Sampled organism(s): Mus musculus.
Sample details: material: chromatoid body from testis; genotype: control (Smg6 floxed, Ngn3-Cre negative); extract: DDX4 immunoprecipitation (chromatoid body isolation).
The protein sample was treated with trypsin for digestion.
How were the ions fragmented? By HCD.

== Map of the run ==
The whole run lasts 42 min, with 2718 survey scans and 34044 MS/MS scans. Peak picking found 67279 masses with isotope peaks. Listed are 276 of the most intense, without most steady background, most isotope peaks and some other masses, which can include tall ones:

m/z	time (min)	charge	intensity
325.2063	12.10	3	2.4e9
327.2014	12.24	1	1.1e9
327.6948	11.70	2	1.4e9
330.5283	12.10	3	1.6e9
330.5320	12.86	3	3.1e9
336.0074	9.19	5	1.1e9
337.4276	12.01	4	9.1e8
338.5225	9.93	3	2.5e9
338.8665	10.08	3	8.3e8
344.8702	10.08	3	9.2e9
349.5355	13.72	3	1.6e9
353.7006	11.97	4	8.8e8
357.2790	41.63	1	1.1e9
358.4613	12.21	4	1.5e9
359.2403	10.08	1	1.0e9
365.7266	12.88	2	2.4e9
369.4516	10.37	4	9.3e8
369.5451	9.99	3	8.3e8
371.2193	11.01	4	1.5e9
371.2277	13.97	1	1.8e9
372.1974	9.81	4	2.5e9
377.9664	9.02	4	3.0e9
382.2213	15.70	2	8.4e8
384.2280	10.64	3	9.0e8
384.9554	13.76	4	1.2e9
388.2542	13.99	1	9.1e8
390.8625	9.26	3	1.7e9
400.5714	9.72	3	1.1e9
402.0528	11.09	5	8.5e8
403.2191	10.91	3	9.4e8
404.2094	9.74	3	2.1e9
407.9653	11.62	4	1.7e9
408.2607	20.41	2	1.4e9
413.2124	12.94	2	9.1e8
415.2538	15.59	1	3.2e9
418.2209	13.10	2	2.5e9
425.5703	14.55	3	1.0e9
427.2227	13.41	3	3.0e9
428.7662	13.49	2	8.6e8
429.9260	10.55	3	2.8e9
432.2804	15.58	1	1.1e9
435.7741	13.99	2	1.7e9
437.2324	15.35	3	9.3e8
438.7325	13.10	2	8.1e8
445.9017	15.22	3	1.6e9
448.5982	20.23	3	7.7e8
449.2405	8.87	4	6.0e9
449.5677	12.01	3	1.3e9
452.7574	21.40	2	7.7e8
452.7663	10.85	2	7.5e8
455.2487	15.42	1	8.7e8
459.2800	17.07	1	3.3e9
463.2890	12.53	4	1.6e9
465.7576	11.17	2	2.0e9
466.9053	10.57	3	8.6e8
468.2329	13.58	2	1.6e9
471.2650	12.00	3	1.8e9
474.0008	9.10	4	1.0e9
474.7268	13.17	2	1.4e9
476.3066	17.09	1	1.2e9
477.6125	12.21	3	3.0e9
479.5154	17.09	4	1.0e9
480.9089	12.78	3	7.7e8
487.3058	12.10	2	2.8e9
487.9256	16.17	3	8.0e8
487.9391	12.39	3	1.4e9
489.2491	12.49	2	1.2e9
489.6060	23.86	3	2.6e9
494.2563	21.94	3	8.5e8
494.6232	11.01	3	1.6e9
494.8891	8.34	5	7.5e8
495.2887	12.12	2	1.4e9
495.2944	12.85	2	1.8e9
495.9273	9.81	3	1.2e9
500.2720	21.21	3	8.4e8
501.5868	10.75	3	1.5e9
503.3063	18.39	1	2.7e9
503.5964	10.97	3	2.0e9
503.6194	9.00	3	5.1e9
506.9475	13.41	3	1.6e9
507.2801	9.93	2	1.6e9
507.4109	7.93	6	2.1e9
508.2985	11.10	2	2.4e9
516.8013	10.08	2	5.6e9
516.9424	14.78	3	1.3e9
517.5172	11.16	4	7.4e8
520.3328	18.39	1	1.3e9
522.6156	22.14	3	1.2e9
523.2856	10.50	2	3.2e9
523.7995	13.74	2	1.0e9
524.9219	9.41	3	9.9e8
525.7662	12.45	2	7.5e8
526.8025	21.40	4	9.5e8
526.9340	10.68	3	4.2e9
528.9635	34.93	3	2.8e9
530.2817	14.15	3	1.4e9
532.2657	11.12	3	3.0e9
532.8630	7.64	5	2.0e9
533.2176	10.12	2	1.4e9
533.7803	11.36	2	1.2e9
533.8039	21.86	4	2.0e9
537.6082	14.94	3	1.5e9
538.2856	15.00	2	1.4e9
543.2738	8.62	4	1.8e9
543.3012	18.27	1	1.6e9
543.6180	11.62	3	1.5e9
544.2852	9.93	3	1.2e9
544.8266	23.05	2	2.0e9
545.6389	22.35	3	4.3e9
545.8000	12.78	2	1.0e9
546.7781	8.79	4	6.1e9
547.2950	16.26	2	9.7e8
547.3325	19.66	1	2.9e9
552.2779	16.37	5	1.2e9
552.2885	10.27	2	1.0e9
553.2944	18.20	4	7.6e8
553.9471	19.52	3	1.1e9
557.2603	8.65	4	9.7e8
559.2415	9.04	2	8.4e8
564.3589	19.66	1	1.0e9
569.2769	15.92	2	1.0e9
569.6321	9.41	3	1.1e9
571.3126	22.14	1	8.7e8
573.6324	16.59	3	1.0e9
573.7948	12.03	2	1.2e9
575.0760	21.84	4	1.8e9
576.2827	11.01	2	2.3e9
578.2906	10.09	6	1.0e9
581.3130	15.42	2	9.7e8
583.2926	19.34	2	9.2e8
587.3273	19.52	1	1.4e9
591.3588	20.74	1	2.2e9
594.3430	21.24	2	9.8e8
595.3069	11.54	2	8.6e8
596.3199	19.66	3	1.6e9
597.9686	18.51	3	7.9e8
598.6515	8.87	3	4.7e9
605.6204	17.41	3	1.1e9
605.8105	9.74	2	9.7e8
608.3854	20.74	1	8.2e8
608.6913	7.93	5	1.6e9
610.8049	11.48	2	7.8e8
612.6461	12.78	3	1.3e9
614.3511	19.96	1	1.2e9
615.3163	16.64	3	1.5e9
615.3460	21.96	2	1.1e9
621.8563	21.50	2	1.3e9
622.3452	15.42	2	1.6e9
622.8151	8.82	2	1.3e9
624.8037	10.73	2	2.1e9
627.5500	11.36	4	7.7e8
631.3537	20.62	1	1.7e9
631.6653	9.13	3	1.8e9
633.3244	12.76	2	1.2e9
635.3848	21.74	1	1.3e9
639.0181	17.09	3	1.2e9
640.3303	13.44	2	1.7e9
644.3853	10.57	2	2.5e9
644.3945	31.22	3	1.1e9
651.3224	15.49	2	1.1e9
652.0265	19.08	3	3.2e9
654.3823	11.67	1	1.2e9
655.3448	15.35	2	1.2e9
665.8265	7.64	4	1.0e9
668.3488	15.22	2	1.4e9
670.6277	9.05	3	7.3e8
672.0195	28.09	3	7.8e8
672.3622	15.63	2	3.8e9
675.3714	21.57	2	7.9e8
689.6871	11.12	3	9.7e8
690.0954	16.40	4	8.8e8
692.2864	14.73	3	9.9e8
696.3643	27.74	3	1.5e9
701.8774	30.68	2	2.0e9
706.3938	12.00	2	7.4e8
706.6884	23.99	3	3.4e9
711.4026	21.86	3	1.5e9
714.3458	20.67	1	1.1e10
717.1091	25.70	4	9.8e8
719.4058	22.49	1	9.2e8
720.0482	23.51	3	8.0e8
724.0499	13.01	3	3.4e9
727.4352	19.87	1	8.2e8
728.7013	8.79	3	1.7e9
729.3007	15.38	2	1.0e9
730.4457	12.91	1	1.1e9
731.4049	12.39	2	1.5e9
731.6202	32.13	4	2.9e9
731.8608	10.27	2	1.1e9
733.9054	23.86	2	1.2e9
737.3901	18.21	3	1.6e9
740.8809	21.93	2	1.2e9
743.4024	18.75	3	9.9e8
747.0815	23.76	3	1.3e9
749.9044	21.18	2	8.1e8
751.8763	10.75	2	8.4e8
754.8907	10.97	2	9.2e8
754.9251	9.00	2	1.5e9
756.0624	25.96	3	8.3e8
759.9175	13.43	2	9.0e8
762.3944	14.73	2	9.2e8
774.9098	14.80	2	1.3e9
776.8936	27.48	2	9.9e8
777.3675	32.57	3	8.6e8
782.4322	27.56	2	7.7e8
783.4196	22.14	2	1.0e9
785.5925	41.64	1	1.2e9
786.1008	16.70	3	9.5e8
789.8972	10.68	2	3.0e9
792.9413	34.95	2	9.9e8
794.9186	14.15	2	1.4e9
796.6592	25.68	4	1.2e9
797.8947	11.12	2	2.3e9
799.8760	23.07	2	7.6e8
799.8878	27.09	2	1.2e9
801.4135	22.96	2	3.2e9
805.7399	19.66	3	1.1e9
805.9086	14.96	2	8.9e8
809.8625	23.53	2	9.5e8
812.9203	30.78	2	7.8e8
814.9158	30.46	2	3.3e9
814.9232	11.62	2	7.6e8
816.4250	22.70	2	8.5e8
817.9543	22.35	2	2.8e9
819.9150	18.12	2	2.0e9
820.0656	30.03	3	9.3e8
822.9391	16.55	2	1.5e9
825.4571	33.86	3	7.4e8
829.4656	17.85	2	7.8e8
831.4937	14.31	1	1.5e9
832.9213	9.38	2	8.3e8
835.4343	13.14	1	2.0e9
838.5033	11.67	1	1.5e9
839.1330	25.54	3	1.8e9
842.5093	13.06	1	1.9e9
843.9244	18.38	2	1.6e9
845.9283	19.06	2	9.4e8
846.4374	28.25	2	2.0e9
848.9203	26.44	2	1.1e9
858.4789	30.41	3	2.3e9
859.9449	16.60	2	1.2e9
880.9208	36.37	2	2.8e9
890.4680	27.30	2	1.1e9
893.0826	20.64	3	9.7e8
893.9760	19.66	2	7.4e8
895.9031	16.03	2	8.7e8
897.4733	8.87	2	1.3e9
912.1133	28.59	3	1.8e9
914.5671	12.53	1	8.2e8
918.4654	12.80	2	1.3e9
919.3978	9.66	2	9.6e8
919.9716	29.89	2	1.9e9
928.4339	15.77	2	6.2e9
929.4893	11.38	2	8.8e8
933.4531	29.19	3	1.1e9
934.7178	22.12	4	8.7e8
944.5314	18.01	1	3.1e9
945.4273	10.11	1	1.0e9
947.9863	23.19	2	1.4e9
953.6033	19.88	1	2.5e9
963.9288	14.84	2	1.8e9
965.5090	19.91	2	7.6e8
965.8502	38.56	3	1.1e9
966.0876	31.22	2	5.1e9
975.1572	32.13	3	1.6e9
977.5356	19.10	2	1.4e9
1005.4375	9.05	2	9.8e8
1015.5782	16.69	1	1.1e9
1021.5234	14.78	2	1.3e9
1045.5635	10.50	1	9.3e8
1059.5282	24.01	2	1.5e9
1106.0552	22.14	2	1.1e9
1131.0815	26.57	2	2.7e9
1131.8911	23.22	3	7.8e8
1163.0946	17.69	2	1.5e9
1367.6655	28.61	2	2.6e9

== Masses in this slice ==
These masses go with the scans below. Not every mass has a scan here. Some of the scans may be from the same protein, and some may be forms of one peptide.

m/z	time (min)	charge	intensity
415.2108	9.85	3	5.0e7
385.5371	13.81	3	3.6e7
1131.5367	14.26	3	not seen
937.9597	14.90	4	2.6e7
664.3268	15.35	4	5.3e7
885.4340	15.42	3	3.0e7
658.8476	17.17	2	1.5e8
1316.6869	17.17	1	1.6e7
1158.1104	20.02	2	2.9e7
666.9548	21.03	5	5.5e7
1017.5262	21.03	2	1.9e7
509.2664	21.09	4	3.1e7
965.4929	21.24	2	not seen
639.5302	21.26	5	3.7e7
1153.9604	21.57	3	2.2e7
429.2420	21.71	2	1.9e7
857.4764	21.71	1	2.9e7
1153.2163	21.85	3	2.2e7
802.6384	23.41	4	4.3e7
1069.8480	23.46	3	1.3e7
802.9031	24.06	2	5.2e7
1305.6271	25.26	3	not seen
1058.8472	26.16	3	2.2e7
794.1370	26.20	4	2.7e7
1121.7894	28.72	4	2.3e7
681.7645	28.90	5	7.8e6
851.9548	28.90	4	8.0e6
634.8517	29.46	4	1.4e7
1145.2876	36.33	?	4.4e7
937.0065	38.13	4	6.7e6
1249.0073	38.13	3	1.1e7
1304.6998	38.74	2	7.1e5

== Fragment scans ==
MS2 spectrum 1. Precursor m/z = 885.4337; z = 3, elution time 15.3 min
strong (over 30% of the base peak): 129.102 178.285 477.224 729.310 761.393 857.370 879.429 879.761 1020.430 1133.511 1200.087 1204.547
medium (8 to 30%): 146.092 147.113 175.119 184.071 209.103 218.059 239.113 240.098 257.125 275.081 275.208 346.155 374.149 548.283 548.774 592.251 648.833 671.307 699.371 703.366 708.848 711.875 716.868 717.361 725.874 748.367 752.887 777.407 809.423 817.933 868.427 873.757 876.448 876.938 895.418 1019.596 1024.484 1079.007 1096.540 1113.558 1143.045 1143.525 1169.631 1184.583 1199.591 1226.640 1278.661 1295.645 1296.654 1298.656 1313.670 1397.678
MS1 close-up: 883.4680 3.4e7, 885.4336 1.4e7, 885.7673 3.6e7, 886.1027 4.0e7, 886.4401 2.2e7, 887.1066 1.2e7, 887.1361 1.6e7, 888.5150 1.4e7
Top candidate: QQLQTTRQELSHALYQHDAAC[Carbamidomethyl]R
How sure: secure, 99%
From: Pre-mRNA-processing factor 19 (Prpf19, Q99KP6)
Labelled peaks:
- 175.119: y1
- 209.103: int HA
- 239.113: y4++
- 240.098: b2-NH3
- 257.125: b2
- 477.224: y4
- 548.283: b9-H2O++
- 548.774: b9-NH3++
- 592.251: y5
- 648.833: b11-NH3++
- 671.307: y11++
- 716.868: b12-H2O++
- 717.361: b12-NH3++
- 725.874: b12++
- 729.310: y6
- 752.887: b13-NH3++
- 761.393: b13++
- 809.423: b14-NH3++
- 817.933: b14++
- 857.370: y7
- 879.429: prec-H2O+++
- 879.761: prec-NH3+++
- 1020.430: y8
- 1079.007: y18++
- 1096.540: b9-NH3
- 1113.558: b9
- 1133.511: y9
- 1143.045: y19++
- 1199.591: y20++
- 1200.087: y20++ isotope
- 1204.547: y10
- 1226.640: b10
- 1296.654: b11-NH3
- 1313.670: b11

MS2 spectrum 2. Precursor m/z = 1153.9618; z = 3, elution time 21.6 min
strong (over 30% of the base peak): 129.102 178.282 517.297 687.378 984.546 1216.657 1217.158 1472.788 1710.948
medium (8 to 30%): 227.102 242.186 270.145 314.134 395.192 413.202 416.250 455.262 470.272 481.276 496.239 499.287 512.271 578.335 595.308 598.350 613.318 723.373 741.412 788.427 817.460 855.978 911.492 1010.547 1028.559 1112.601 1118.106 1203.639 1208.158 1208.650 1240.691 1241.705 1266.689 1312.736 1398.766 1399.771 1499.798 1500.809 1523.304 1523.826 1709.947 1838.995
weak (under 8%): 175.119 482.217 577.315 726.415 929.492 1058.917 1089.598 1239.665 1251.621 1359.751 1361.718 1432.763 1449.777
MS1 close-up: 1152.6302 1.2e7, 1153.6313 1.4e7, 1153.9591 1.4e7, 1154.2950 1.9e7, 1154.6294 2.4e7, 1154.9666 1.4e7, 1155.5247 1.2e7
Top candidate: SSIKTPESVVPTGPELQPLTSAKQPVTPNLTSR
How sure: probable, 90%
From: Mediator of DNA damage checkpoint protein 1 (Mdc1, Q5PSV9)
Labelled peaks:
- 175.119: y1
- 270.145: b3-H2O
- 314.134: int PES
- 413.202: int PESV
- 416.250: b4
- 499.287: b5-H2O
- 512.271: int PESVV
- 517.297: b5
- 595.308: int PTGPEL
- 598.350: int PLTSAK
- 687.378: y6
- 741.412: y14-H2O++
- 788.427: y7
- 929.492: b9
- 984.546: y9
- 1010.547: b10-H2O
- 1028.559: b10
- 1112.601: y10
- 1208.650: b12-H2O
- 1216.657: y23++
- 1217.158: y23++ isotope
- 1240.691: y11
- 1398.766: y13
- 1399.771: y13 isotope
- 1709.947: y16
- 1710.948: y16 isotope

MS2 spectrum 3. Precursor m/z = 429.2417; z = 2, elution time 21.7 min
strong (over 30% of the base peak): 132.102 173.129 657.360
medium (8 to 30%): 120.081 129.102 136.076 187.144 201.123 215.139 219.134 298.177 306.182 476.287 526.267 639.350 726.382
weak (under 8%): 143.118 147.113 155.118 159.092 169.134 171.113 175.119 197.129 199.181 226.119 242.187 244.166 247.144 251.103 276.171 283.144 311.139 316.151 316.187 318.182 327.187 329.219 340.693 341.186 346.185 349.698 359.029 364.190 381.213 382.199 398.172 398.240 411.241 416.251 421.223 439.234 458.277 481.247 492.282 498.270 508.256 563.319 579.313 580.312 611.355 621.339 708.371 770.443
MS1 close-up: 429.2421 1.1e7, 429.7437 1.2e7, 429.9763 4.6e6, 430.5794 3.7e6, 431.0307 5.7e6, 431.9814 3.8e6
Top candidate: SLKFYSL
How sure: secure, 99%
From: Pre-mRNA-processing factor 19 (Prpf19, Q99KP6)
Labelled peaks:
- 120.081: F immonium
- 132.102: y1
- 136.076: Y immonium
- 173.129: a2
- 201.123: b2
- 219.134: y2
- 242.187: int LK
- 251.103: int YS
- 276.171: int KF
- 283.144: int FY-CO
- 311.139: int FY
- 329.219: b3
- 364.190: y3-H2O
- 382.199: y3
- 398.172: int FYS
- 439.234: int KFY
- 458.277: b4-H2O
- 476.287: b4
- 526.267: int KFYS
- 611.355: a5
- 621.339: b5-H2O
- 639.350: b5
- 657.360: y5
- 708.371: b6-H2O
- 726.382: b6
- 770.443: y6

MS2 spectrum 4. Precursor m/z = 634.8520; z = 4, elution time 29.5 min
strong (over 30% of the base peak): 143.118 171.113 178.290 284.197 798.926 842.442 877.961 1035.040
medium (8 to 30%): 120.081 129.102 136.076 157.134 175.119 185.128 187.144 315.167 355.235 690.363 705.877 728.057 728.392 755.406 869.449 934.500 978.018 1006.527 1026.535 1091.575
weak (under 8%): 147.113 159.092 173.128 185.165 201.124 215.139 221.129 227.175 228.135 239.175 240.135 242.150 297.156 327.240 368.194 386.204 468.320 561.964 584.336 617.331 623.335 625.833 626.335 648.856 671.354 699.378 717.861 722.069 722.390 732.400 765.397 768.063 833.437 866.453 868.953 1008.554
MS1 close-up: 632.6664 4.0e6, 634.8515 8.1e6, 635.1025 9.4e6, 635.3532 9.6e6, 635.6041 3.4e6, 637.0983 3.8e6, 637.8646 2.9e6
Top candidate: AVLALGGSLASSVNEASHLVTDRIR
How sure: secure, 99%
From: Mediator of DNA damage checkpoint protein 1 (Mdc1, Q5PSV9)
Labelled peaks:
- 143.118: a2
- 157.134: int LA-CO
- 171.113: b2
- 173.128: int SL-CO
- 175.119: y1
- 185.128: int LA
- 201.124: int SL
- 228.135: int LGG
- 242.150: int ALG
- 284.197: b3
- 315.167: int LGGS
- 327.240: a4
- 355.235: b4
- 468.320: b5
- 561.964: y15+++
- 584.336: y10++
- 623.335: y17+++
- 648.856: y11++
- 671.354: y19+++
- 690.363: y20+++
- 705.877: y12++
- 728.057: y21+++
- 728.392: y21+++ isotope
- 755.406: y13++
- 798.926: y14++
- 833.437: y15-H2O++
- 842.442: y15++
- 868.953: y16-H2O++
- 869.449: y16-NH3++
- 877.961: y16++
- 934.500: y17++
- 978.018: y18++
- 1006.527: y19++
- 1026.535: y20-NH3++
- 1035.040: y20++
- 1091.575: y21++

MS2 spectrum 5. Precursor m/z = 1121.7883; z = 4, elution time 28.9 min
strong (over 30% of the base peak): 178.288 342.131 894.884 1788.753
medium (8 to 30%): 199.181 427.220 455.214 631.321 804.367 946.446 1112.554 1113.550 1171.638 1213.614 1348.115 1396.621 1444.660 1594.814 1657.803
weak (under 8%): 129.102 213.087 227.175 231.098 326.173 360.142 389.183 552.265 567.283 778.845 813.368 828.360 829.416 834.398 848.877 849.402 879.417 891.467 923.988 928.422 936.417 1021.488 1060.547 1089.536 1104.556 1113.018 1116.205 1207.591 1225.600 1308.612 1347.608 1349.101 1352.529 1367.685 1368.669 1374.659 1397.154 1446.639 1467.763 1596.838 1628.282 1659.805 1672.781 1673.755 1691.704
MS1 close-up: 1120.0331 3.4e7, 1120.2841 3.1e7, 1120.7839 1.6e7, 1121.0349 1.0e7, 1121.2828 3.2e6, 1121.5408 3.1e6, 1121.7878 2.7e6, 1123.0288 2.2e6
Top candidate: LLEDYEIHVTPGVQPPPPQMGEIISC[Carbamidomethyl]C[Carbamidomethyl]GGTFLPSMPHSYK isolated at M+2
How sure: uncertain, 60%
From: Mediator of DNA damage checkpoint protein 1 (Mdc1, Q5PSV9), if the peptide is right
Labelled peaks:
- 129.102: y1-H2O
- 199.181: a2
- 227.175: b2
- 631.321: y5
- 849.402: y7
- 946.446: y8
- 1112.554: b9
- 1113.550: b9 isotope
- 1213.614: b10
- 1347.608: y24++
- 1348.115: y24++ isotope
- 1367.685: b12
- 1444.660: y26++
- 1594.814: b14

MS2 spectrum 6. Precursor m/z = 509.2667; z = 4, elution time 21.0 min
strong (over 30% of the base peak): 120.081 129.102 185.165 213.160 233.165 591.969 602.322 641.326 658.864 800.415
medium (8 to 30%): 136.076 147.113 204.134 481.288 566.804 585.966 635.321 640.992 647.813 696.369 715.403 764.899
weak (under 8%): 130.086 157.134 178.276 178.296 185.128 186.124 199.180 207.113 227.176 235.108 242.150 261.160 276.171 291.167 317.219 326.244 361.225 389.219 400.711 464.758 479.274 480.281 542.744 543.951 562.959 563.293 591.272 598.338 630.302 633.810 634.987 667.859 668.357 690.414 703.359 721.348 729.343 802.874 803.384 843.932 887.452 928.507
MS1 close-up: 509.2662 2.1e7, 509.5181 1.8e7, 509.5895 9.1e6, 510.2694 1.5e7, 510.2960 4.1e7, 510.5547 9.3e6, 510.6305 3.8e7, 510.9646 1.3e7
Top candidate: LFSGTHGPERDFPLYLGK
How sure: secure, 99%
From: Mediator of DNA damage checkpoint protein 1 (Mdc1, Q5PSV9)
Labelled peaks:
- 120.081: F immonium
- 129.102: y1-H2O
- 130.086: y1-NH3
- 136.076: Y immonium
- 147.113: y1
- 186.124: y2-H2O
- 204.134: y2
- 207.113: int FS-CO
- 233.165: a2
- 235.108: int FS
- 261.160: b2
- 317.219: y3
- 480.281: y4
- 543.951: y14+++
- 562.959: y15+++
- 563.293: y15+++ isotope
- 591.969: y16+++
- 640.992: y17+++
- 641.326: y17+++ isotope
- 667.859: y11++
- 668.357: y11++ isotope
- 690.414: y6
- 696.369: y12++
- 721.348: b13++
- 764.899: y13++
- 843.932: y15++
- 887.452: y16++

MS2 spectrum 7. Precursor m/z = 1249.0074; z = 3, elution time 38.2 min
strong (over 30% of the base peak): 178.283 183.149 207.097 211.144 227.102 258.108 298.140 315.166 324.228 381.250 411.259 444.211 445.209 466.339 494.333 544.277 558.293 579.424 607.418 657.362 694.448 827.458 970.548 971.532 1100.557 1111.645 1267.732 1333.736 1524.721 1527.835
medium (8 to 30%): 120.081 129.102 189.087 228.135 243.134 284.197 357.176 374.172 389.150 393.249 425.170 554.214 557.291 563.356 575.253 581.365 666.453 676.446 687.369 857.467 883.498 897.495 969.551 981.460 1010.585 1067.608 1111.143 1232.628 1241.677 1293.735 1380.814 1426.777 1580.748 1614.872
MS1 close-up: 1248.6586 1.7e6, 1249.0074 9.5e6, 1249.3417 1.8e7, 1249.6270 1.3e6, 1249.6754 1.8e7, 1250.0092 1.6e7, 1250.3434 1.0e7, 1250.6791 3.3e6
Top candidate: LGLPLLSPEFLLTGVLKQEATPEAFVLSNLEMSST
How sure: probable, 90%
From: Mediator of DNA damage checkpoint protein 1 (Mdc1, Q5PSV9)
Labelled peaks:
- 120.081: F immonium
- 189.087: y2-H2O
- 207.097: y2
- 284.197: b3
- 298.140: int PEA
- 315.166: int LSN
- 324.228: int LPL
- 357.176: int NLE
- 374.172: int PEF
- 381.250: b4
- 411.259: int PLLS
- 425.170: y4
- 444.211: int SNLE
- 445.209: int PEAF
- 466.339: a5
- 494.333: b5
- 544.277: int PEAFV
- 554.214: y5
- 579.424: a6
- 607.418: b6
- 657.362: int PEAFVL
- 666.453: a7
- 694.448: b7
- 981.460: y9
- 1067.608: b10
- 1111.143: b21++
- 1524.721: y14

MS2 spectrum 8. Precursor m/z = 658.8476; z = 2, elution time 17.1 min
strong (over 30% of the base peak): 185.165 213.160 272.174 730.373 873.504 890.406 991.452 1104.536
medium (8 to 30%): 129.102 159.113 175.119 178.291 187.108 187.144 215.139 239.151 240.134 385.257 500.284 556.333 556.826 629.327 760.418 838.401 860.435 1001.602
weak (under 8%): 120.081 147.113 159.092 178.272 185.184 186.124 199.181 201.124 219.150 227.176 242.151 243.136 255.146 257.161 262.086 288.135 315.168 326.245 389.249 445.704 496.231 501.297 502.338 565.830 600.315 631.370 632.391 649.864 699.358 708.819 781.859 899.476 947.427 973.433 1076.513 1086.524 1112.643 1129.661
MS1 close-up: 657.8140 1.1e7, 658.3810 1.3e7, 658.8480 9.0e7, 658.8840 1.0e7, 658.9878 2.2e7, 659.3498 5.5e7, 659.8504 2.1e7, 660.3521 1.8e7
Top candidate: VIITC[Carbamidomethyl]TEDLPR
How sure: secure, 99%
From: Mediator of DNA damage checkpoint protein 1 (Mdc1, Q5PSV9)
Labelled peaks:
- 175.119: y1
- 185.165: a2
- 187.144: int IT-CO
- 199.181: int II-CO
- 213.160: b2
- 215.139: int IT
- 227.176: int II
- 255.146: y2-NH3
- 262.086: int TC[Carbamidomethyl]
- 272.174: y2
- 315.168: y5++
- 326.245: b3
- 385.257: y3
- 445.704: y7++
- 496.231: y8++
- 500.284: y4
- 600.315: y10-H2O++
- 629.327: y5
- 730.373: y6
- 890.406: y7
- 991.452: y8
- 1086.524: y9-H2O
- 1104.536: y9

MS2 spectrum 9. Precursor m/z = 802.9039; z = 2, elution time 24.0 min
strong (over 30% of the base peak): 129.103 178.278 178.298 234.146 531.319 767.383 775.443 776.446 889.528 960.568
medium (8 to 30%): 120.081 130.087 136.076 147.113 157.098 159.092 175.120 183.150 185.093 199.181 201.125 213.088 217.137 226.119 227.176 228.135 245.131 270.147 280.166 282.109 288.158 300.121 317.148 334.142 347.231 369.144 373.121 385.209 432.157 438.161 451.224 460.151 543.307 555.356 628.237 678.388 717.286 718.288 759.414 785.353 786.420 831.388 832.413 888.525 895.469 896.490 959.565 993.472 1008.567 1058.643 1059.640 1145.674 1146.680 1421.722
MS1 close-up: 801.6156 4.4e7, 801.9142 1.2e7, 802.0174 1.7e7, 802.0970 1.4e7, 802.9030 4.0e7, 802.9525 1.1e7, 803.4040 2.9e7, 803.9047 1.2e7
Top candidate: SPDC[Carbamidomethyl]SVALPFPSISK
How sure: secure, 99%
From: Mediator of DNA damage checkpoint protein 1 (Mdc1, Q5PSV9)
Labelled peaks:
- 120.081: F immonium
- 129.103: y1-H2O
- 130.087: y1-NH3
- 147.113: y1
- 157.098: a2
- 185.093: b2
- 234.146: y2
- 270.147: int SIS-H2O
- 282.109: b3-H2O
- 288.158: int SIS
- 300.121: b3
- 347.231: y3
- 373.121: int PDC[Carbamidomethyl]
- 385.209: int PSIS
- 432.157: a4
- 460.151: b4
- 531.319: y5
- 628.237: b6-H2O
- 678.388: y6
- 717.286: b7
- 775.443: y7
- 888.525: y8
- 959.565: y9
- 1058.643: y10
- 1145.674: y11

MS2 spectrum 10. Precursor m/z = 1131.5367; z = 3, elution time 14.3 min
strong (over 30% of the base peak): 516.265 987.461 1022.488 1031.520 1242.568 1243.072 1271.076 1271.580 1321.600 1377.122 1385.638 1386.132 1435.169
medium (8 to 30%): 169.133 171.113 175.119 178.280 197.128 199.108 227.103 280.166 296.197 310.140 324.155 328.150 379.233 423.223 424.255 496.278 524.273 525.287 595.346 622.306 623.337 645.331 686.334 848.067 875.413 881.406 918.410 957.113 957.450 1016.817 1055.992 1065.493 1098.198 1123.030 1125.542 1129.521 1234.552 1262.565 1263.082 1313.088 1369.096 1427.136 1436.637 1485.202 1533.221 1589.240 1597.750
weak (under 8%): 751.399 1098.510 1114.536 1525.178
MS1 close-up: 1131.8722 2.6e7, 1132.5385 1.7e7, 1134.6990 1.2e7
Top candidate: TPEPVVQTGPEFHPSTSTEQPDTREPSSQAR
How sure: secure, 99%
From: Mediator of DNA damage checkpoint protein 1 (Mdc1, Q5PSV9)
Labelled peaks:
- 169.133: int PV-CO
- 171.113: a2
- 175.119: y1
- 197.128: int PV
- 199.108: b2
- 227.103: int PE
- 296.197: int PVV
- 310.140: b3-H2O
- 324.155: int PEP
- 328.150: b3
- 423.223: int PEPV
- 424.255: int PVVQ
- 496.278: a5
- 516.265: y9++
- 524.273: b5
- 595.346: a6
- 622.306: y11++
- 623.337: b6
- 645.331: y6
- 686.334: y12++
- 751.399: b7
- 987.461: y18++
- 1022.488: y28+++
- 1031.520: y9
- 1055.992: y19++
- 1125.542: prec-H2O+++
- 1129.521: y20++
- 1242.568: y22++
- 1243.072: y22++ isotope
- 1262.565: y23-NH3++
- 1271.076: y23++
- 1271.580: y23++ isotope
- 1313.088: y24-NH3++
- 1321.600: y24++
- 1377.122: y25-NH3++
- 1385.638: y25++
- 1386.132: y25++ isotope
- 1435.169: y26++
- 1533.221: y28++
- 1589.240: y29-NH3++
- 1597.750: y29++

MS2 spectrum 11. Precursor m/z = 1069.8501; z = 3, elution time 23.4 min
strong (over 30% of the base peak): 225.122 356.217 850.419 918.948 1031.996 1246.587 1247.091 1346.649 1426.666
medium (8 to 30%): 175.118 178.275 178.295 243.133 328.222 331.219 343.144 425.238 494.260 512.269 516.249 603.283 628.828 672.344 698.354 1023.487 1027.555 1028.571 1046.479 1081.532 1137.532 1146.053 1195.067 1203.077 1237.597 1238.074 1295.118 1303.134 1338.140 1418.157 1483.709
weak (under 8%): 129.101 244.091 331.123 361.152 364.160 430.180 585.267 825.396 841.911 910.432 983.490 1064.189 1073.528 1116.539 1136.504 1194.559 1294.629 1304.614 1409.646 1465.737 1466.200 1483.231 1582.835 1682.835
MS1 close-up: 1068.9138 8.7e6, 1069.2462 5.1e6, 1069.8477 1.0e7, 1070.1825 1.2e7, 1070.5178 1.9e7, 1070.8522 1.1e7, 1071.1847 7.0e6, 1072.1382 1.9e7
Top candidate: [Acetyl]-SLIC[Carbamidomethyl]SISNEVPEHPC[Carbamidomethyl]VSPVSNHVYERR
How sure: secure, 99%
From: Pre-mRNA-processing factor 19 (Prpf19, Q99KP6)
Labelled peaks:
- 175.118: y1
- 225.122: b2-H2O
- 243.133: b2
- 244.091: int NE
- 328.222: a3
- 331.123: int SNE
- 331.219: y2
- 343.144: int IC[Carbamidomethyl]S-H2O
- 356.217: b3
- 361.152: int IC[Carbamidomethyl]S
- 364.160: int PEH
- 516.249: b4
- 585.267: b5-H2O
- 603.283: b5
- 628.828: y10++
- 672.344: y11++
- 698.354: b6-H2O
- 841.911: y14-NH3++
- 850.419: y14++
- 910.432: y15-NH3++
- 918.948: y15++
- 1023.487: y17-NH3++
- 1031.996: y17++
- 1046.479: b9
- 1081.532: y18++
- 1137.532: y19-NH3++
- 1146.053: y19++
- 1194.559: y20-NH3++
- 1195.067: y20-NH3++ isotope
- 1203.077: y20++
- 1237.597: y21-H2O++
- 1238.074: y21-NH3++
- 1246.587: y21++
- 1247.091: y21++ isotope
- 1294.629: y22-NH3++
- 1303.134: y22++
- 1338.140: y23-NH3++
- 1346.649: y23++
- 1418.157: y24-NH3++
- 1426.666: y24++

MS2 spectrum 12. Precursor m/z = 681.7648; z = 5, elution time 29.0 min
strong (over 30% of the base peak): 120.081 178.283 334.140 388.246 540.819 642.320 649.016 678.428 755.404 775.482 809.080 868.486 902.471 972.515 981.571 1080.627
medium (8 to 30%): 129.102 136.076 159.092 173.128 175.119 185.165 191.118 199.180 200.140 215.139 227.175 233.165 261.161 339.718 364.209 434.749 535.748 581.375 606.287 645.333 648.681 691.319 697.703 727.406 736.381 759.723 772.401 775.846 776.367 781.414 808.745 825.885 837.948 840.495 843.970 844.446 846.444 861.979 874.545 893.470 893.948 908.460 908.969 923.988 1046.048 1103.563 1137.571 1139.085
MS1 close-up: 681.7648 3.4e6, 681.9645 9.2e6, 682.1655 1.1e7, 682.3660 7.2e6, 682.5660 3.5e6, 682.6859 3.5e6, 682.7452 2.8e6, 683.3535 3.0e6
Top candidate: LRDQELILFADFPC[Carbamidomethyl]QYHRLDVPPPLVPR
How sure: secure, 99%
From: Mediator of DNA damage checkpoint protein 1 (Mdc1, Q5PSV9)
Labelled peaks:
- 120.081: F immonium
- 136.076: Y immonium
- 175.119: y1
- 199.180: int LI-CO
- 227.175: int LI
- 233.165: int LF-CO
- 261.161: int LF
- 334.140: int FAD
- 339.718: y6++
- 388.246: y7++
- 434.749: b7++
- 581.375: y5
- 642.320: b5
- 648.681: y16+++
- 649.016: y16+++ isotope
- 678.428: y6
- 697.703: y17+++
- 727.406: a6
- 755.404: b6
- 759.723: y19+++
- 775.482: y7
- 808.745: y20+++
- 809.080: y20+++ isotope
- 840.495: a7
- 843.970: y14++
- 846.444: y21+++
- 868.486: b7
- 874.545: y8
- 923.988: y15++
- 972.515: y16++
- 981.571: b8
- 1046.048: y17++
- 1103.563: y18++
- 1139.085: y19++

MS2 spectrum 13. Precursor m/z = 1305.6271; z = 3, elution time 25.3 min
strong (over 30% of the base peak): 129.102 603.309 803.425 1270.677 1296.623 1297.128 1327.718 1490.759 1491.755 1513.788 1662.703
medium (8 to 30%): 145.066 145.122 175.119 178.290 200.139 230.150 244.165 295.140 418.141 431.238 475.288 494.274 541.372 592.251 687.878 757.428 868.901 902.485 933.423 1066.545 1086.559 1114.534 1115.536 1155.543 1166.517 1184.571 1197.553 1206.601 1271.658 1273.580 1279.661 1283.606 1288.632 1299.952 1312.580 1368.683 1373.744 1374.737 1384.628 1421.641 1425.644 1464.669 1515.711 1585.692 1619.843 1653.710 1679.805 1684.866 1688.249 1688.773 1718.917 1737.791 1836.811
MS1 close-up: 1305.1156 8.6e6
Top candidate: VLTKVTDETSGC[Carbamidomethyl]SLTC[Carbamidomethyl]AQFHPDGLIFGTGTMDSQIK
How sure: uncertain, 60%
From: Pre-mRNA-processing factor 19 (Prpf19, Q99KP6), if the peptide is right
Labelled peaks:
- 129.102: y1-H2O
- 475.288: y4
- 494.274: b9++
- 541.372: b5
- 1184.571: y11
- 1279.661: y12-H2O
- 1299.952: prec-NH3+++
- 1464.669: y27++
- 1491.755: b14
- 1679.805: y16

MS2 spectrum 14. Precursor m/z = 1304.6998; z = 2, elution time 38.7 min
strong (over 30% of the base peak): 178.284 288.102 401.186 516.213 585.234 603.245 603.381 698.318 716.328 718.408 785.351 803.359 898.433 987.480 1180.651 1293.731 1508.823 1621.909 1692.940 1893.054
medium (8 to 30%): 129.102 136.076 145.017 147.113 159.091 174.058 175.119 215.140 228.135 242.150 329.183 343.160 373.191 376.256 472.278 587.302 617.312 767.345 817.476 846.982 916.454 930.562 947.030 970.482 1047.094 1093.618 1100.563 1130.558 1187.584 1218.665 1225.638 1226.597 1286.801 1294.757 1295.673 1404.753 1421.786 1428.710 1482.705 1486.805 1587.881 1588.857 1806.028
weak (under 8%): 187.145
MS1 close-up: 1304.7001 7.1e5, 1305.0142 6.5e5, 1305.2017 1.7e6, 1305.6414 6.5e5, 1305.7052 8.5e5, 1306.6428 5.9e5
Top candidate: [Acetyl]-MNLDSLSLALSQISYLVDNLTKK
How sure: secure, 99%
From: CCR4-NOT transcription complex subunit 1 (Cnot1, Q6ZQ08)
Labelled peaks:
- 129.102: y1-H2O
- 136.076: Y immonium
- 147.113: y1
- 174.058: b1
- 187.145: int LT-CO
- 215.140: int LT
- 228.135: int NL
- 242.150: int QI
- 288.102: b2
- 329.183: int LSQ
- 343.160: int NLD
- 373.191: a3
- 376.256: y3
- 401.186: b3
- 516.213: b4
- 585.234: b5-H2O
- 603.245: b5
- 603.381: y5
- 698.318: b6-H2O
- 716.328: b6
- 718.408: y6
- 785.351: b7-H2O
- 803.359: b7
- 817.476: y7
- 846.982: y15++
- 898.433: b8-H2O
- 916.454: b8
- 930.562: y8
- 947.030: y17++
- 987.480: b9
- 1047.094: y19++
- 1093.618: y9
- 1100.563: b10
- 1180.651: y10
- 1187.584: b11
- 1293.731: y11
- 1295.673: prec-H2O++
- 1404.753: y12-NH3
- 1421.786: y12
- 1508.823: y13
- 1621.909: y14
- 1692.940: y15
- 1806.028: y16
- 1893.054: y17

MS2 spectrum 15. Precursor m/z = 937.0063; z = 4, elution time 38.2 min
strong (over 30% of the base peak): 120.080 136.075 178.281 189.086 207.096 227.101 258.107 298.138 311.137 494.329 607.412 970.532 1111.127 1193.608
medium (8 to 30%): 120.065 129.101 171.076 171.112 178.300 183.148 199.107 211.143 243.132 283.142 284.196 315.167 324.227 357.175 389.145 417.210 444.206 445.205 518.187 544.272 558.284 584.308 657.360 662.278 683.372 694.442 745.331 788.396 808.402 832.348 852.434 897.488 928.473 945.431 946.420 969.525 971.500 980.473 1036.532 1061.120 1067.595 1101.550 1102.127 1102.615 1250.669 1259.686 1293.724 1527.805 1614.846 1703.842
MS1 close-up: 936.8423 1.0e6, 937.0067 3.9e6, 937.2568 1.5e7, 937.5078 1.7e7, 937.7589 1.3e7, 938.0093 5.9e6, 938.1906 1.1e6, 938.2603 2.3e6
Same neutral mass as scan 7, in a different charge state and at about the same time. Shared peaks include that scan's b3, b5, b6, b7, b10, b21++ and y2.
Top candidate: LGLPLLSPEFLLTGVLKQEATPEAFVLSNLEMSST
How sure: probable, 90%
From: Mediator of DNA damage checkpoint protein 1 (Mdc1, Q5PSV9)
Labelled peaks:
- 120.065: y1
- 120.080: F immonium
- 171.112: b2
- 189.086: y2-H2O
- 207.096: y2
- 284.196: b3
- 298.138: int PEA
- 324.227: int LPL
- 357.175: int NLE
- 444.206: int SNLE
- 445.205: int PEAF
- 494.329: b5
- 544.272: int PEAFV
- 607.412: b6
- 657.360: int PEAFVL
- 694.442: b7
- 1067.595: b10
- 1102.127: b21-H2O++
- 1102.615: b21-NH3++
- 1111.127: b21++
- 1259.686: b24++

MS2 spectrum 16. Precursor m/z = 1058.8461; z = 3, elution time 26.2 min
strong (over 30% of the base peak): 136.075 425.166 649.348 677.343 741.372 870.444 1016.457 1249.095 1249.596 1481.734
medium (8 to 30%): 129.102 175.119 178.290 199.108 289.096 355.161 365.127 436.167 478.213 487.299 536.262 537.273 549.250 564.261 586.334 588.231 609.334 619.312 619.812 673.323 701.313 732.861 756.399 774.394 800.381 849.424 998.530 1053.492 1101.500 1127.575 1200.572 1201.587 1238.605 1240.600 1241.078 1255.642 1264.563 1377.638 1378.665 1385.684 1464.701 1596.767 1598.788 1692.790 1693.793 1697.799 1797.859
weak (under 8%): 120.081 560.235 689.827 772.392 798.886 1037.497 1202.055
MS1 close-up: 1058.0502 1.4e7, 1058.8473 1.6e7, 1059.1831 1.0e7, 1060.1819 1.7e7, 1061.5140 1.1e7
Top candidate: KAGC[Carbamidomethyl]FLPPDDYLVTDPEQEKNFSFSLR isolated at M+1
How sure: secure, 99%
From: Mediator of DNA damage checkpoint protein 1 (Mdc1, Q5PSV9)
Labelled peaks:
- 120.081: b3-H2O++
- 136.075: Y immonium
- 175.119: y1
- 289.096: int AGC[Carbamidomethyl]
- 355.161: int PEQ
- 365.127: int GC[Carbamidomethyl]F
- 425.166: int PPDD
- 436.167: int AGC[Carbamidomethyl]F
- 478.213: int GC[Carbamidomethyl]FL
- 536.262: a5
- 564.261: b5
- 588.231: int PPDDY
- 609.334: y5
- 619.312: y10-H2O++
- 619.812: y10-NH3++
- 649.348: a6
- 677.343: b6
- 701.313: int PPDDYL
- 732.861: y12-NH3++
- 741.372: y12++
- 756.399: y6
- 774.394: b7
- 798.886: y13++
- 870.444: y7
- 998.530: y8
- 1101.500: b10
- 1127.575: y9
- 1200.572: y20++
- 1238.605: y10-NH3
- 1249.095: y21++
- 1249.596: y21++ isotope
- 1255.642: y10
- 1264.563: b11
- 1377.638: b12
- 1464.701: y12-NH3
- 1481.734: y12
- 1596.767: y13
- 1692.790: b15
- 1693.793: b15 isotope
- 1697.799: y14

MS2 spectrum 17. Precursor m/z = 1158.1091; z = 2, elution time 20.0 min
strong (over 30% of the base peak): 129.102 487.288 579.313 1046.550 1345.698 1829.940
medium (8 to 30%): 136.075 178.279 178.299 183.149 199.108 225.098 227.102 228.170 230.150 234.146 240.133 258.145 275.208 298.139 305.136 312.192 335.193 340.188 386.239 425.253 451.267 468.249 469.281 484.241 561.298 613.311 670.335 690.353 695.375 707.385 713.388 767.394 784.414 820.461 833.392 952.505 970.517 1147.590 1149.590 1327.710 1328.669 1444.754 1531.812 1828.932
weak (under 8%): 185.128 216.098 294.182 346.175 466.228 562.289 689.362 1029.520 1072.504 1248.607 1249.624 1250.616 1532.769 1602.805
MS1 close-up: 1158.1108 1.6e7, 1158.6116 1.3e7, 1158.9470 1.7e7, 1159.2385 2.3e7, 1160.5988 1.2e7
Top candidate: SAVKTPEASVPTTPELQPFTSK
How sure: secure, 99%
From: Mediator of DNA damage checkpoint protein 1 (Mdc1, Q5PSV9)
Labelled peaks:
- 129.102: y1-H2O
- 199.108: int TP
- 227.102: int PE
- 228.170: int VK
- 230.150: a3
- 234.146: y2
- 240.133: b3-H2O
- 258.145: b3
- 298.139: int PEA
- 335.193: y3
- 340.188: int PEL
- 346.175: int PFT
- 386.239: b4
- 469.281: b5-H2O
- 484.241: int PEASV
- 487.288: b5
- 561.298: y5-H2O
- 562.289: y5-NH3
- 579.313: y5
- 689.362: y6-H2O
- 690.353: y6-NH3
- 695.375: b7-H2O
- 713.388: b7
- 767.394: b8-NH3
- 784.414: b8
- 820.461: y7
- 952.505: b10-H2O
- 970.517: b10
- 1029.520: y9-NH3
- 1046.550: y9
- 1147.590: y10
- 1149.590: prec-NH3++
- 1327.710: y12-H2O
- 1328.669: y12-NH3
- 1345.698: y12
- 1444.754: y13
- 1531.812: y14
- 1828.932: y17
- 1829.940: y17 isotope

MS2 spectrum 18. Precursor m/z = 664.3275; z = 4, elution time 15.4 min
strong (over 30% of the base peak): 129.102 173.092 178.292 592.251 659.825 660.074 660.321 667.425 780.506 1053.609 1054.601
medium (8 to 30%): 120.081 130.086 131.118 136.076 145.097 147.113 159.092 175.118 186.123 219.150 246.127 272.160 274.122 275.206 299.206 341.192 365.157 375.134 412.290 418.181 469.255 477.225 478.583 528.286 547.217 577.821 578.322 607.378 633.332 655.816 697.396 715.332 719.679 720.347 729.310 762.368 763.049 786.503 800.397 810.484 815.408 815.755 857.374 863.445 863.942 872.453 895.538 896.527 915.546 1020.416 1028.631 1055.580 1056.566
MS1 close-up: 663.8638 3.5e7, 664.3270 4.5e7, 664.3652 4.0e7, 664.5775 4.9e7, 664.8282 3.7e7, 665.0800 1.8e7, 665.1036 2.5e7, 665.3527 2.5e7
The same neutral mass as scan 1, in a different charge state and at about the same time. The peaks in common include scan 1's y1, y4, y5, y6, y7 and y8.
Top candidate: QQLQTTRQELSHALYQHDAAC[Carbamidomethyl]R
How sure: probable, 90%
From: Pre-mRNA-processing factor 19 (Prpf19, Q99KP6)
Labelled peaks:
- 136.076: Y immonium
- 175.118: y1
- 365.157: y6++
- 477.225: y4
- 592.251: y5
- 659.825: prec-H2O++++
- 660.074: prec-NH3++++
- 660.321: prec-NH3++++ isotope
- 719.679: y18+++
- 729.310: y6
- 762.368: y19+++
- 857.374: y7
- 1020.416: y8

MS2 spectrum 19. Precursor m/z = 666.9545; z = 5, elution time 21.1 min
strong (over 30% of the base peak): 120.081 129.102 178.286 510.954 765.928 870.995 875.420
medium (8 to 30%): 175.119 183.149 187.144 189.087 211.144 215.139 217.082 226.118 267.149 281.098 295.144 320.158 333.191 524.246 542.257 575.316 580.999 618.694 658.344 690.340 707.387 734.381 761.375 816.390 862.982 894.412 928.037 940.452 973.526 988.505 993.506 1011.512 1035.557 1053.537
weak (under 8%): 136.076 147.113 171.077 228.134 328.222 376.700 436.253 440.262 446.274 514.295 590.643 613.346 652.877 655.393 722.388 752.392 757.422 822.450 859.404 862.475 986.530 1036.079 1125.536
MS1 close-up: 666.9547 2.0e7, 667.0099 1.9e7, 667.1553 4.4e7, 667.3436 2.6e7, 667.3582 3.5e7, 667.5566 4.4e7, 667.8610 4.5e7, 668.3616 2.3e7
Top candidate: QSTPQPLFSTSSSEIPLPESLHTKPNVRPR
How sure: probable, 90%
From: Mediator of DNA damage checkpoint protein 1 (Mdc1, Q5PSV9)
Labelled peaks:
- 120.081: F immonium
- 175.119: y1
- 436.253: int PQPL
- 510.954: y13+++
- 524.246: b5-H2O
- 542.257: b5
- 580.999: y15+++
- 618.694: y16+++
- 652.877: y11++
- 734.381: b7-H2O
- 752.392: b7
- 765.928: y13++
- 862.475: y15-NH3++
- 862.982: y15-NH3++ isotope
- 870.995: y15++

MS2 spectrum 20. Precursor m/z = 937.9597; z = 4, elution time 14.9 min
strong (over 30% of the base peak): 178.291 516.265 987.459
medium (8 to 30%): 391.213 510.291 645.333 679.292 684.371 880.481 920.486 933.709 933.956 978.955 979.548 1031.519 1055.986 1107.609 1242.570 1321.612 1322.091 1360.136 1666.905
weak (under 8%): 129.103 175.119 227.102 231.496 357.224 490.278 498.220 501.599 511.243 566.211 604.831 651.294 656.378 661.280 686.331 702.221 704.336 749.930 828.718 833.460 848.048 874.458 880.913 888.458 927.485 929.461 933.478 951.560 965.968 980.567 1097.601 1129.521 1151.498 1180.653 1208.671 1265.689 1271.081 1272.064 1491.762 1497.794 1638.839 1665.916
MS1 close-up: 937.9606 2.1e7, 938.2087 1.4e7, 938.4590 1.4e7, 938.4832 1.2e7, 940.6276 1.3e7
Against scan 10, this peptide measures about 356.22 Da heavier. Recurring here: that scan's y9++, y12++, y18++, y19++, y20++, y22++, y23++ and y24++. Moved by the same mass: scan 10's b3 to 684.371 (b6 here), b5 to 880.481 (b8 here), b6 to 979.548 (b9 here), b7 to 1107.609 (b10 here).
Top candidate: SIRTPEPVVQTGPEFHPSTSTEQPDTREPSSQAR
How sure: probable, 90%
From: Mediator of DNA damage checkpoint protein 1 (Mdc1, Q5PSV9)
Labelled peaks:
- 175.119: y1
- 227.102: int PE
- 357.224: b3
- 391.213: b7++
- 490.278: b9++
- 516.265: y9++
- 604.831: b11++
- 645.333: y6
- 684.371: b6
- 686.331: y12++
- 704.336: y19+++
- 828.718: y22+++
- 880.481: b8
- 888.458: b16++
- 933.709: prec-NH3++++
- 933.956: prec-NH3++++ isotope
- 951.560: a9
- 978.955: y18-NH3++
- 979.548: b9
- 987.459: y18++
- 1031.519: y9
- 1055.986: y19++
- 1107.609: b10
- 1129.521: y20++
- 1208.671: b11
- 1242.570: y22++
- 1265.689: b12
- 1271.081: y23++
- 1321.612: y24++
- 1491.762: b14
- 1638.839: b15

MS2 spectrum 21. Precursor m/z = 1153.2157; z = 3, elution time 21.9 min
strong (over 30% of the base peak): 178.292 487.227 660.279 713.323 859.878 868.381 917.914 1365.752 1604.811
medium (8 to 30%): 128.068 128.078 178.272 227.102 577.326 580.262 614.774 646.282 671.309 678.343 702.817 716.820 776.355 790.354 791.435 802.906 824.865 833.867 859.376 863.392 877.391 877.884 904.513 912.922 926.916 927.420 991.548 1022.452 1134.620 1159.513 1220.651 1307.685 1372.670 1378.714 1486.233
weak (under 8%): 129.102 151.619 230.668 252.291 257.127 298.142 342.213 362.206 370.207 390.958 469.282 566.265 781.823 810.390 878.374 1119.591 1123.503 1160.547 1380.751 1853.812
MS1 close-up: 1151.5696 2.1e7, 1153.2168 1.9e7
Top candidate: ASRGDPEPPDHC[Carbamidomethyl]LFSSVPEASTQSLLTSQSQK isolated at M+1
How sure: secure, 99%
From: Mediator of DNA damage checkpoint protein 1 (Mdc1, Q5PSV9)
Labelled peaks:
- 129.102: y1-H2O
- 227.102: int PE
- 298.142: int PEA
- 362.206: y3
- 487.227: b5
- 566.265: b6-H2O
- 580.262: b11++
- 660.279: b12++
- 678.343: y6
- 713.323: b7
- 716.820: b13++
- 790.354: b14++
- 791.435: y7
- 802.906: y15++
- 810.390: b8
- 824.865: b15-H2O++
- 833.867: b15++
- 868.381: b16-H2O++
- 877.391: b16++
- 904.513: y8
- 917.914: b17-H2O++
- 926.916: b17++
- 927.420: b17++ isotope
- 991.548: y9
- 1022.452: b10
- 1119.591: y10
- 1159.513: b11
- 1220.651: y11
- 1307.685: y12
- 1372.670: y25++
- 1378.714: y13
- 1604.811: y15

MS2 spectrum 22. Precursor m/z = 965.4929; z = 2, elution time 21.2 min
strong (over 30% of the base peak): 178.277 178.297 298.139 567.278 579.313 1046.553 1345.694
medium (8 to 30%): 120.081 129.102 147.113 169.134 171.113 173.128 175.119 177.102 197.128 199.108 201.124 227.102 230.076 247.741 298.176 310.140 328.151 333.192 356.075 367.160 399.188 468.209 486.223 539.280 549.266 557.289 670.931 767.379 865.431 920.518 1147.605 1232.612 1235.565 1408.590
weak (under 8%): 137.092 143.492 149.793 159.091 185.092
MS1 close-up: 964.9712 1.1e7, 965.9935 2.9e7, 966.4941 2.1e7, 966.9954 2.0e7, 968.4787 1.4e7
Relative to scan 17, the neutral mass is about 385.23 Da lighter. The peaks in common include that scan's y5, y9, y10 and y12. Moved by the same mass: scan 17's b7 to 328.151 (b3 here), b8 to 399.188 (b4 here).
Top candidate: TPEASVPTTPELQPFTSK
How sure: secure, 99%
From: Mediator of DNA damage checkpoint protein 1 (Mdc1, Q5PSV9)
Labelled peaks:
- 120.081: F immonium
- 129.102: y1-H2O
- 147.113: y1
- 169.134: int VP-CO
- 171.113: a2
- 197.128: int VP
- 199.108: b2
- 227.102: int PE
- 298.139: int PEA
- 298.176: int VPT
- 310.140: b3-H2O
- 328.151: b3
- 399.188: b4
- 468.209: b5-H2O
- 486.223: b5
- 567.278: b6-H2O
- 579.313: y5
- 1046.553: y9
- 1147.605: y10
- 1345.694: y12

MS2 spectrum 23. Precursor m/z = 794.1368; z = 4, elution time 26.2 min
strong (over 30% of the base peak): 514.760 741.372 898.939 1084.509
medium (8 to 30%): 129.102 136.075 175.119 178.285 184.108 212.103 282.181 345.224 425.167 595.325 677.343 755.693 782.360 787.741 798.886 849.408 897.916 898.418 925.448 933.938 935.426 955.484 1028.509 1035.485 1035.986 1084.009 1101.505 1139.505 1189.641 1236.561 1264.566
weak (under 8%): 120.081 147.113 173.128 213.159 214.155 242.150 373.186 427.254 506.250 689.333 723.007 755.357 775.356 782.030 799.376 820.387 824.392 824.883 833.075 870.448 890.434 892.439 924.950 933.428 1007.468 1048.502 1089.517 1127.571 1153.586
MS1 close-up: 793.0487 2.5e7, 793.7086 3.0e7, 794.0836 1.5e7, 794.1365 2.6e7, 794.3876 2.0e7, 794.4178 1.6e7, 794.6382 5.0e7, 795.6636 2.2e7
Top candidate: KAGC[Carbamidomethyl]FLPPDDYLVTDPEQEKNFSFSLR
How sure: probable, 90%
From: Mediator of DNA damage checkpoint protein 1 (Mdc1, Q5PSV9)
Labelled peaks:
- 120.081: b3-H2O++
- 136.075: Y immonium
- 175.119: y1
- 425.167: int PPDD
- 677.343: b6
- 689.333: b12++
- 741.372: y12++
- 798.886: y13++
- 833.075: y21+++
- 849.408: y14++
- 870.448: y7
- 890.434: y15-NH3++
- 898.939: y15++
- 955.484: y16++
- 1028.509: y17-NH3++
- 1101.505: b10
- 1264.566: b11

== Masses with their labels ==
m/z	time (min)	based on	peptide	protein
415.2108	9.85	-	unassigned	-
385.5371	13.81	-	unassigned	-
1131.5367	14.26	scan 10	TPEPVVQTGPEFHPSTSTEQPDTREPSSQAR	Mdc1
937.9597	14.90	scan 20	SIRTPEPVVQTGPEFHPSTSTEQPDTREPSSQAR	Mdc1
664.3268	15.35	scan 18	QQLQTTRQELSHALYQHDAAC[Carbamidomethyl]R	Prpf19
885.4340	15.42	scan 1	QQLQTTRQELSHALYQHDAAC[Carbamidomethyl]R	Prpf19
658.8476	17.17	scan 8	VIITC[Carbamidomethyl]TEDLPR	Mdc1
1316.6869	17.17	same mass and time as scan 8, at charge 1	VIITC[Carbamidomethyl]TEDLPR	Mdc1
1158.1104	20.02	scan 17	SAVKTPEASVPTTPELQPFTSK	Mdc1
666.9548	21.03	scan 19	QSTPQPLFSTSSSEIPLPESLHTKPNVRPR	Mdc1
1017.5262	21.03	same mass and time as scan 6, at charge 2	LFSGTHGPERDFPLYLGK	Mdc1
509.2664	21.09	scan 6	LFSGTHGPERDFPLYLGK	Mdc1
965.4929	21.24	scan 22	TPEASVPTTPELQPFTSK	Mdc1
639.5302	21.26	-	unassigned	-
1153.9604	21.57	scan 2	SSIKTPESVVPTGPELQPLTSAKQPVTPNLTSR	Mdc1
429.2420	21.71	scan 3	SLKFYSL	Prpf19
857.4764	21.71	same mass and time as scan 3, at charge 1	SLKFYSL	Prpf19
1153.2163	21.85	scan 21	ASRGDPEPPDHC[Carbamidomethyl]LFSSVPEASTQSLLTSQSQK isolated at M+1	Mdc1
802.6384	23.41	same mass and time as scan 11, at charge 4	[Acetyl]-SLIC[Carbamidomethyl]SISNEVPEHPC[Carbamidomethyl]VSPVSNHVYERR	Prpf19
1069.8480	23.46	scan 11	[Acetyl]-SLIC[Carbamidomethyl]SISNEVPEHPC[Carbamidomethyl]VSPVSNHVYERR	Prpf19
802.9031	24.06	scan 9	SPDC[Carbamidomethyl]SVALPFPSISK	Mdc1
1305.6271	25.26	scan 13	VLTKVTDETSGC[Carbamidomethyl]SLTC[Carbamidomethyl]AQFHPDGLIFGTGTMDSQIK (uncertain)	Prpf19, if the peptide is right
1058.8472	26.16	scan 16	KAGC[Carbamidomethyl]FLPPDDYLVTDPEQEKNFSFSLR isolated at M+1	Mdc1
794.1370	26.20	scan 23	KAGC[Carbamidomethyl]FLPPDDYLVTDPEQEKNFSFSLR	Mdc1
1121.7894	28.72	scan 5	LLEDYEIHVTPGVQPPPPQMGEIISC[Carbamidomethyl]C[Carbamidomethyl]GGTFLPSMPHSYK isolated at M+2 (uncertain)	Mdc1, if the peptide is right
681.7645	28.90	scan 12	LRDQELILFADFPC[Carbamidomethyl]QYHRLDVPPPLVPR	Mdc1
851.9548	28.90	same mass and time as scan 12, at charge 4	LRDQELILFADFPC[Carbamidomethyl]QYHRLDVPPPLVPR	Mdc1
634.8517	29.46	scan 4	AVLALGGSLASSVNEASHLVTDRIR	Mdc1
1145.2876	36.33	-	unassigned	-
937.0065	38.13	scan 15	LGLPLLSPEFLLTGVLKQEATPEAFVLSNLEMSST	Mdc1
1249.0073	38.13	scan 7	LGLPLLSPEFLLTGVLKQEATPEAFVLSNLEMSST	Mdc1
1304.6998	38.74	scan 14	[Acetyl]-MNLDSLSLALSQISYLVDNLTKK	Cnot1

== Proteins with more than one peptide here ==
- Scans 1, 3, 11 and 18: 3 peptides of Pre-mRNA-processing factor 19 (Prpf19, Q99KP6). These scans cover residues 2-28, 94-115 and 498-504 of its 504 residues. Scan 13 may belong here too.
- Scans 2, 4, 6, 7, 8, 9, 10, 12, 15, 16, 17, 19, 20, 21, 22 and 23: 14 peptides of Mediator of DNA damage checkpoint protein 1 (Mdc1, Q5PSV9). These scans cover residues 36-53, 59-73, 115-142, 948-1009, 1208-1240, 1249-1282, 1286-1307, 1526-1550, 1576-1602, 1656-1666 and 1673-1707 of its 1707 residues. Scan 5 may belong here too.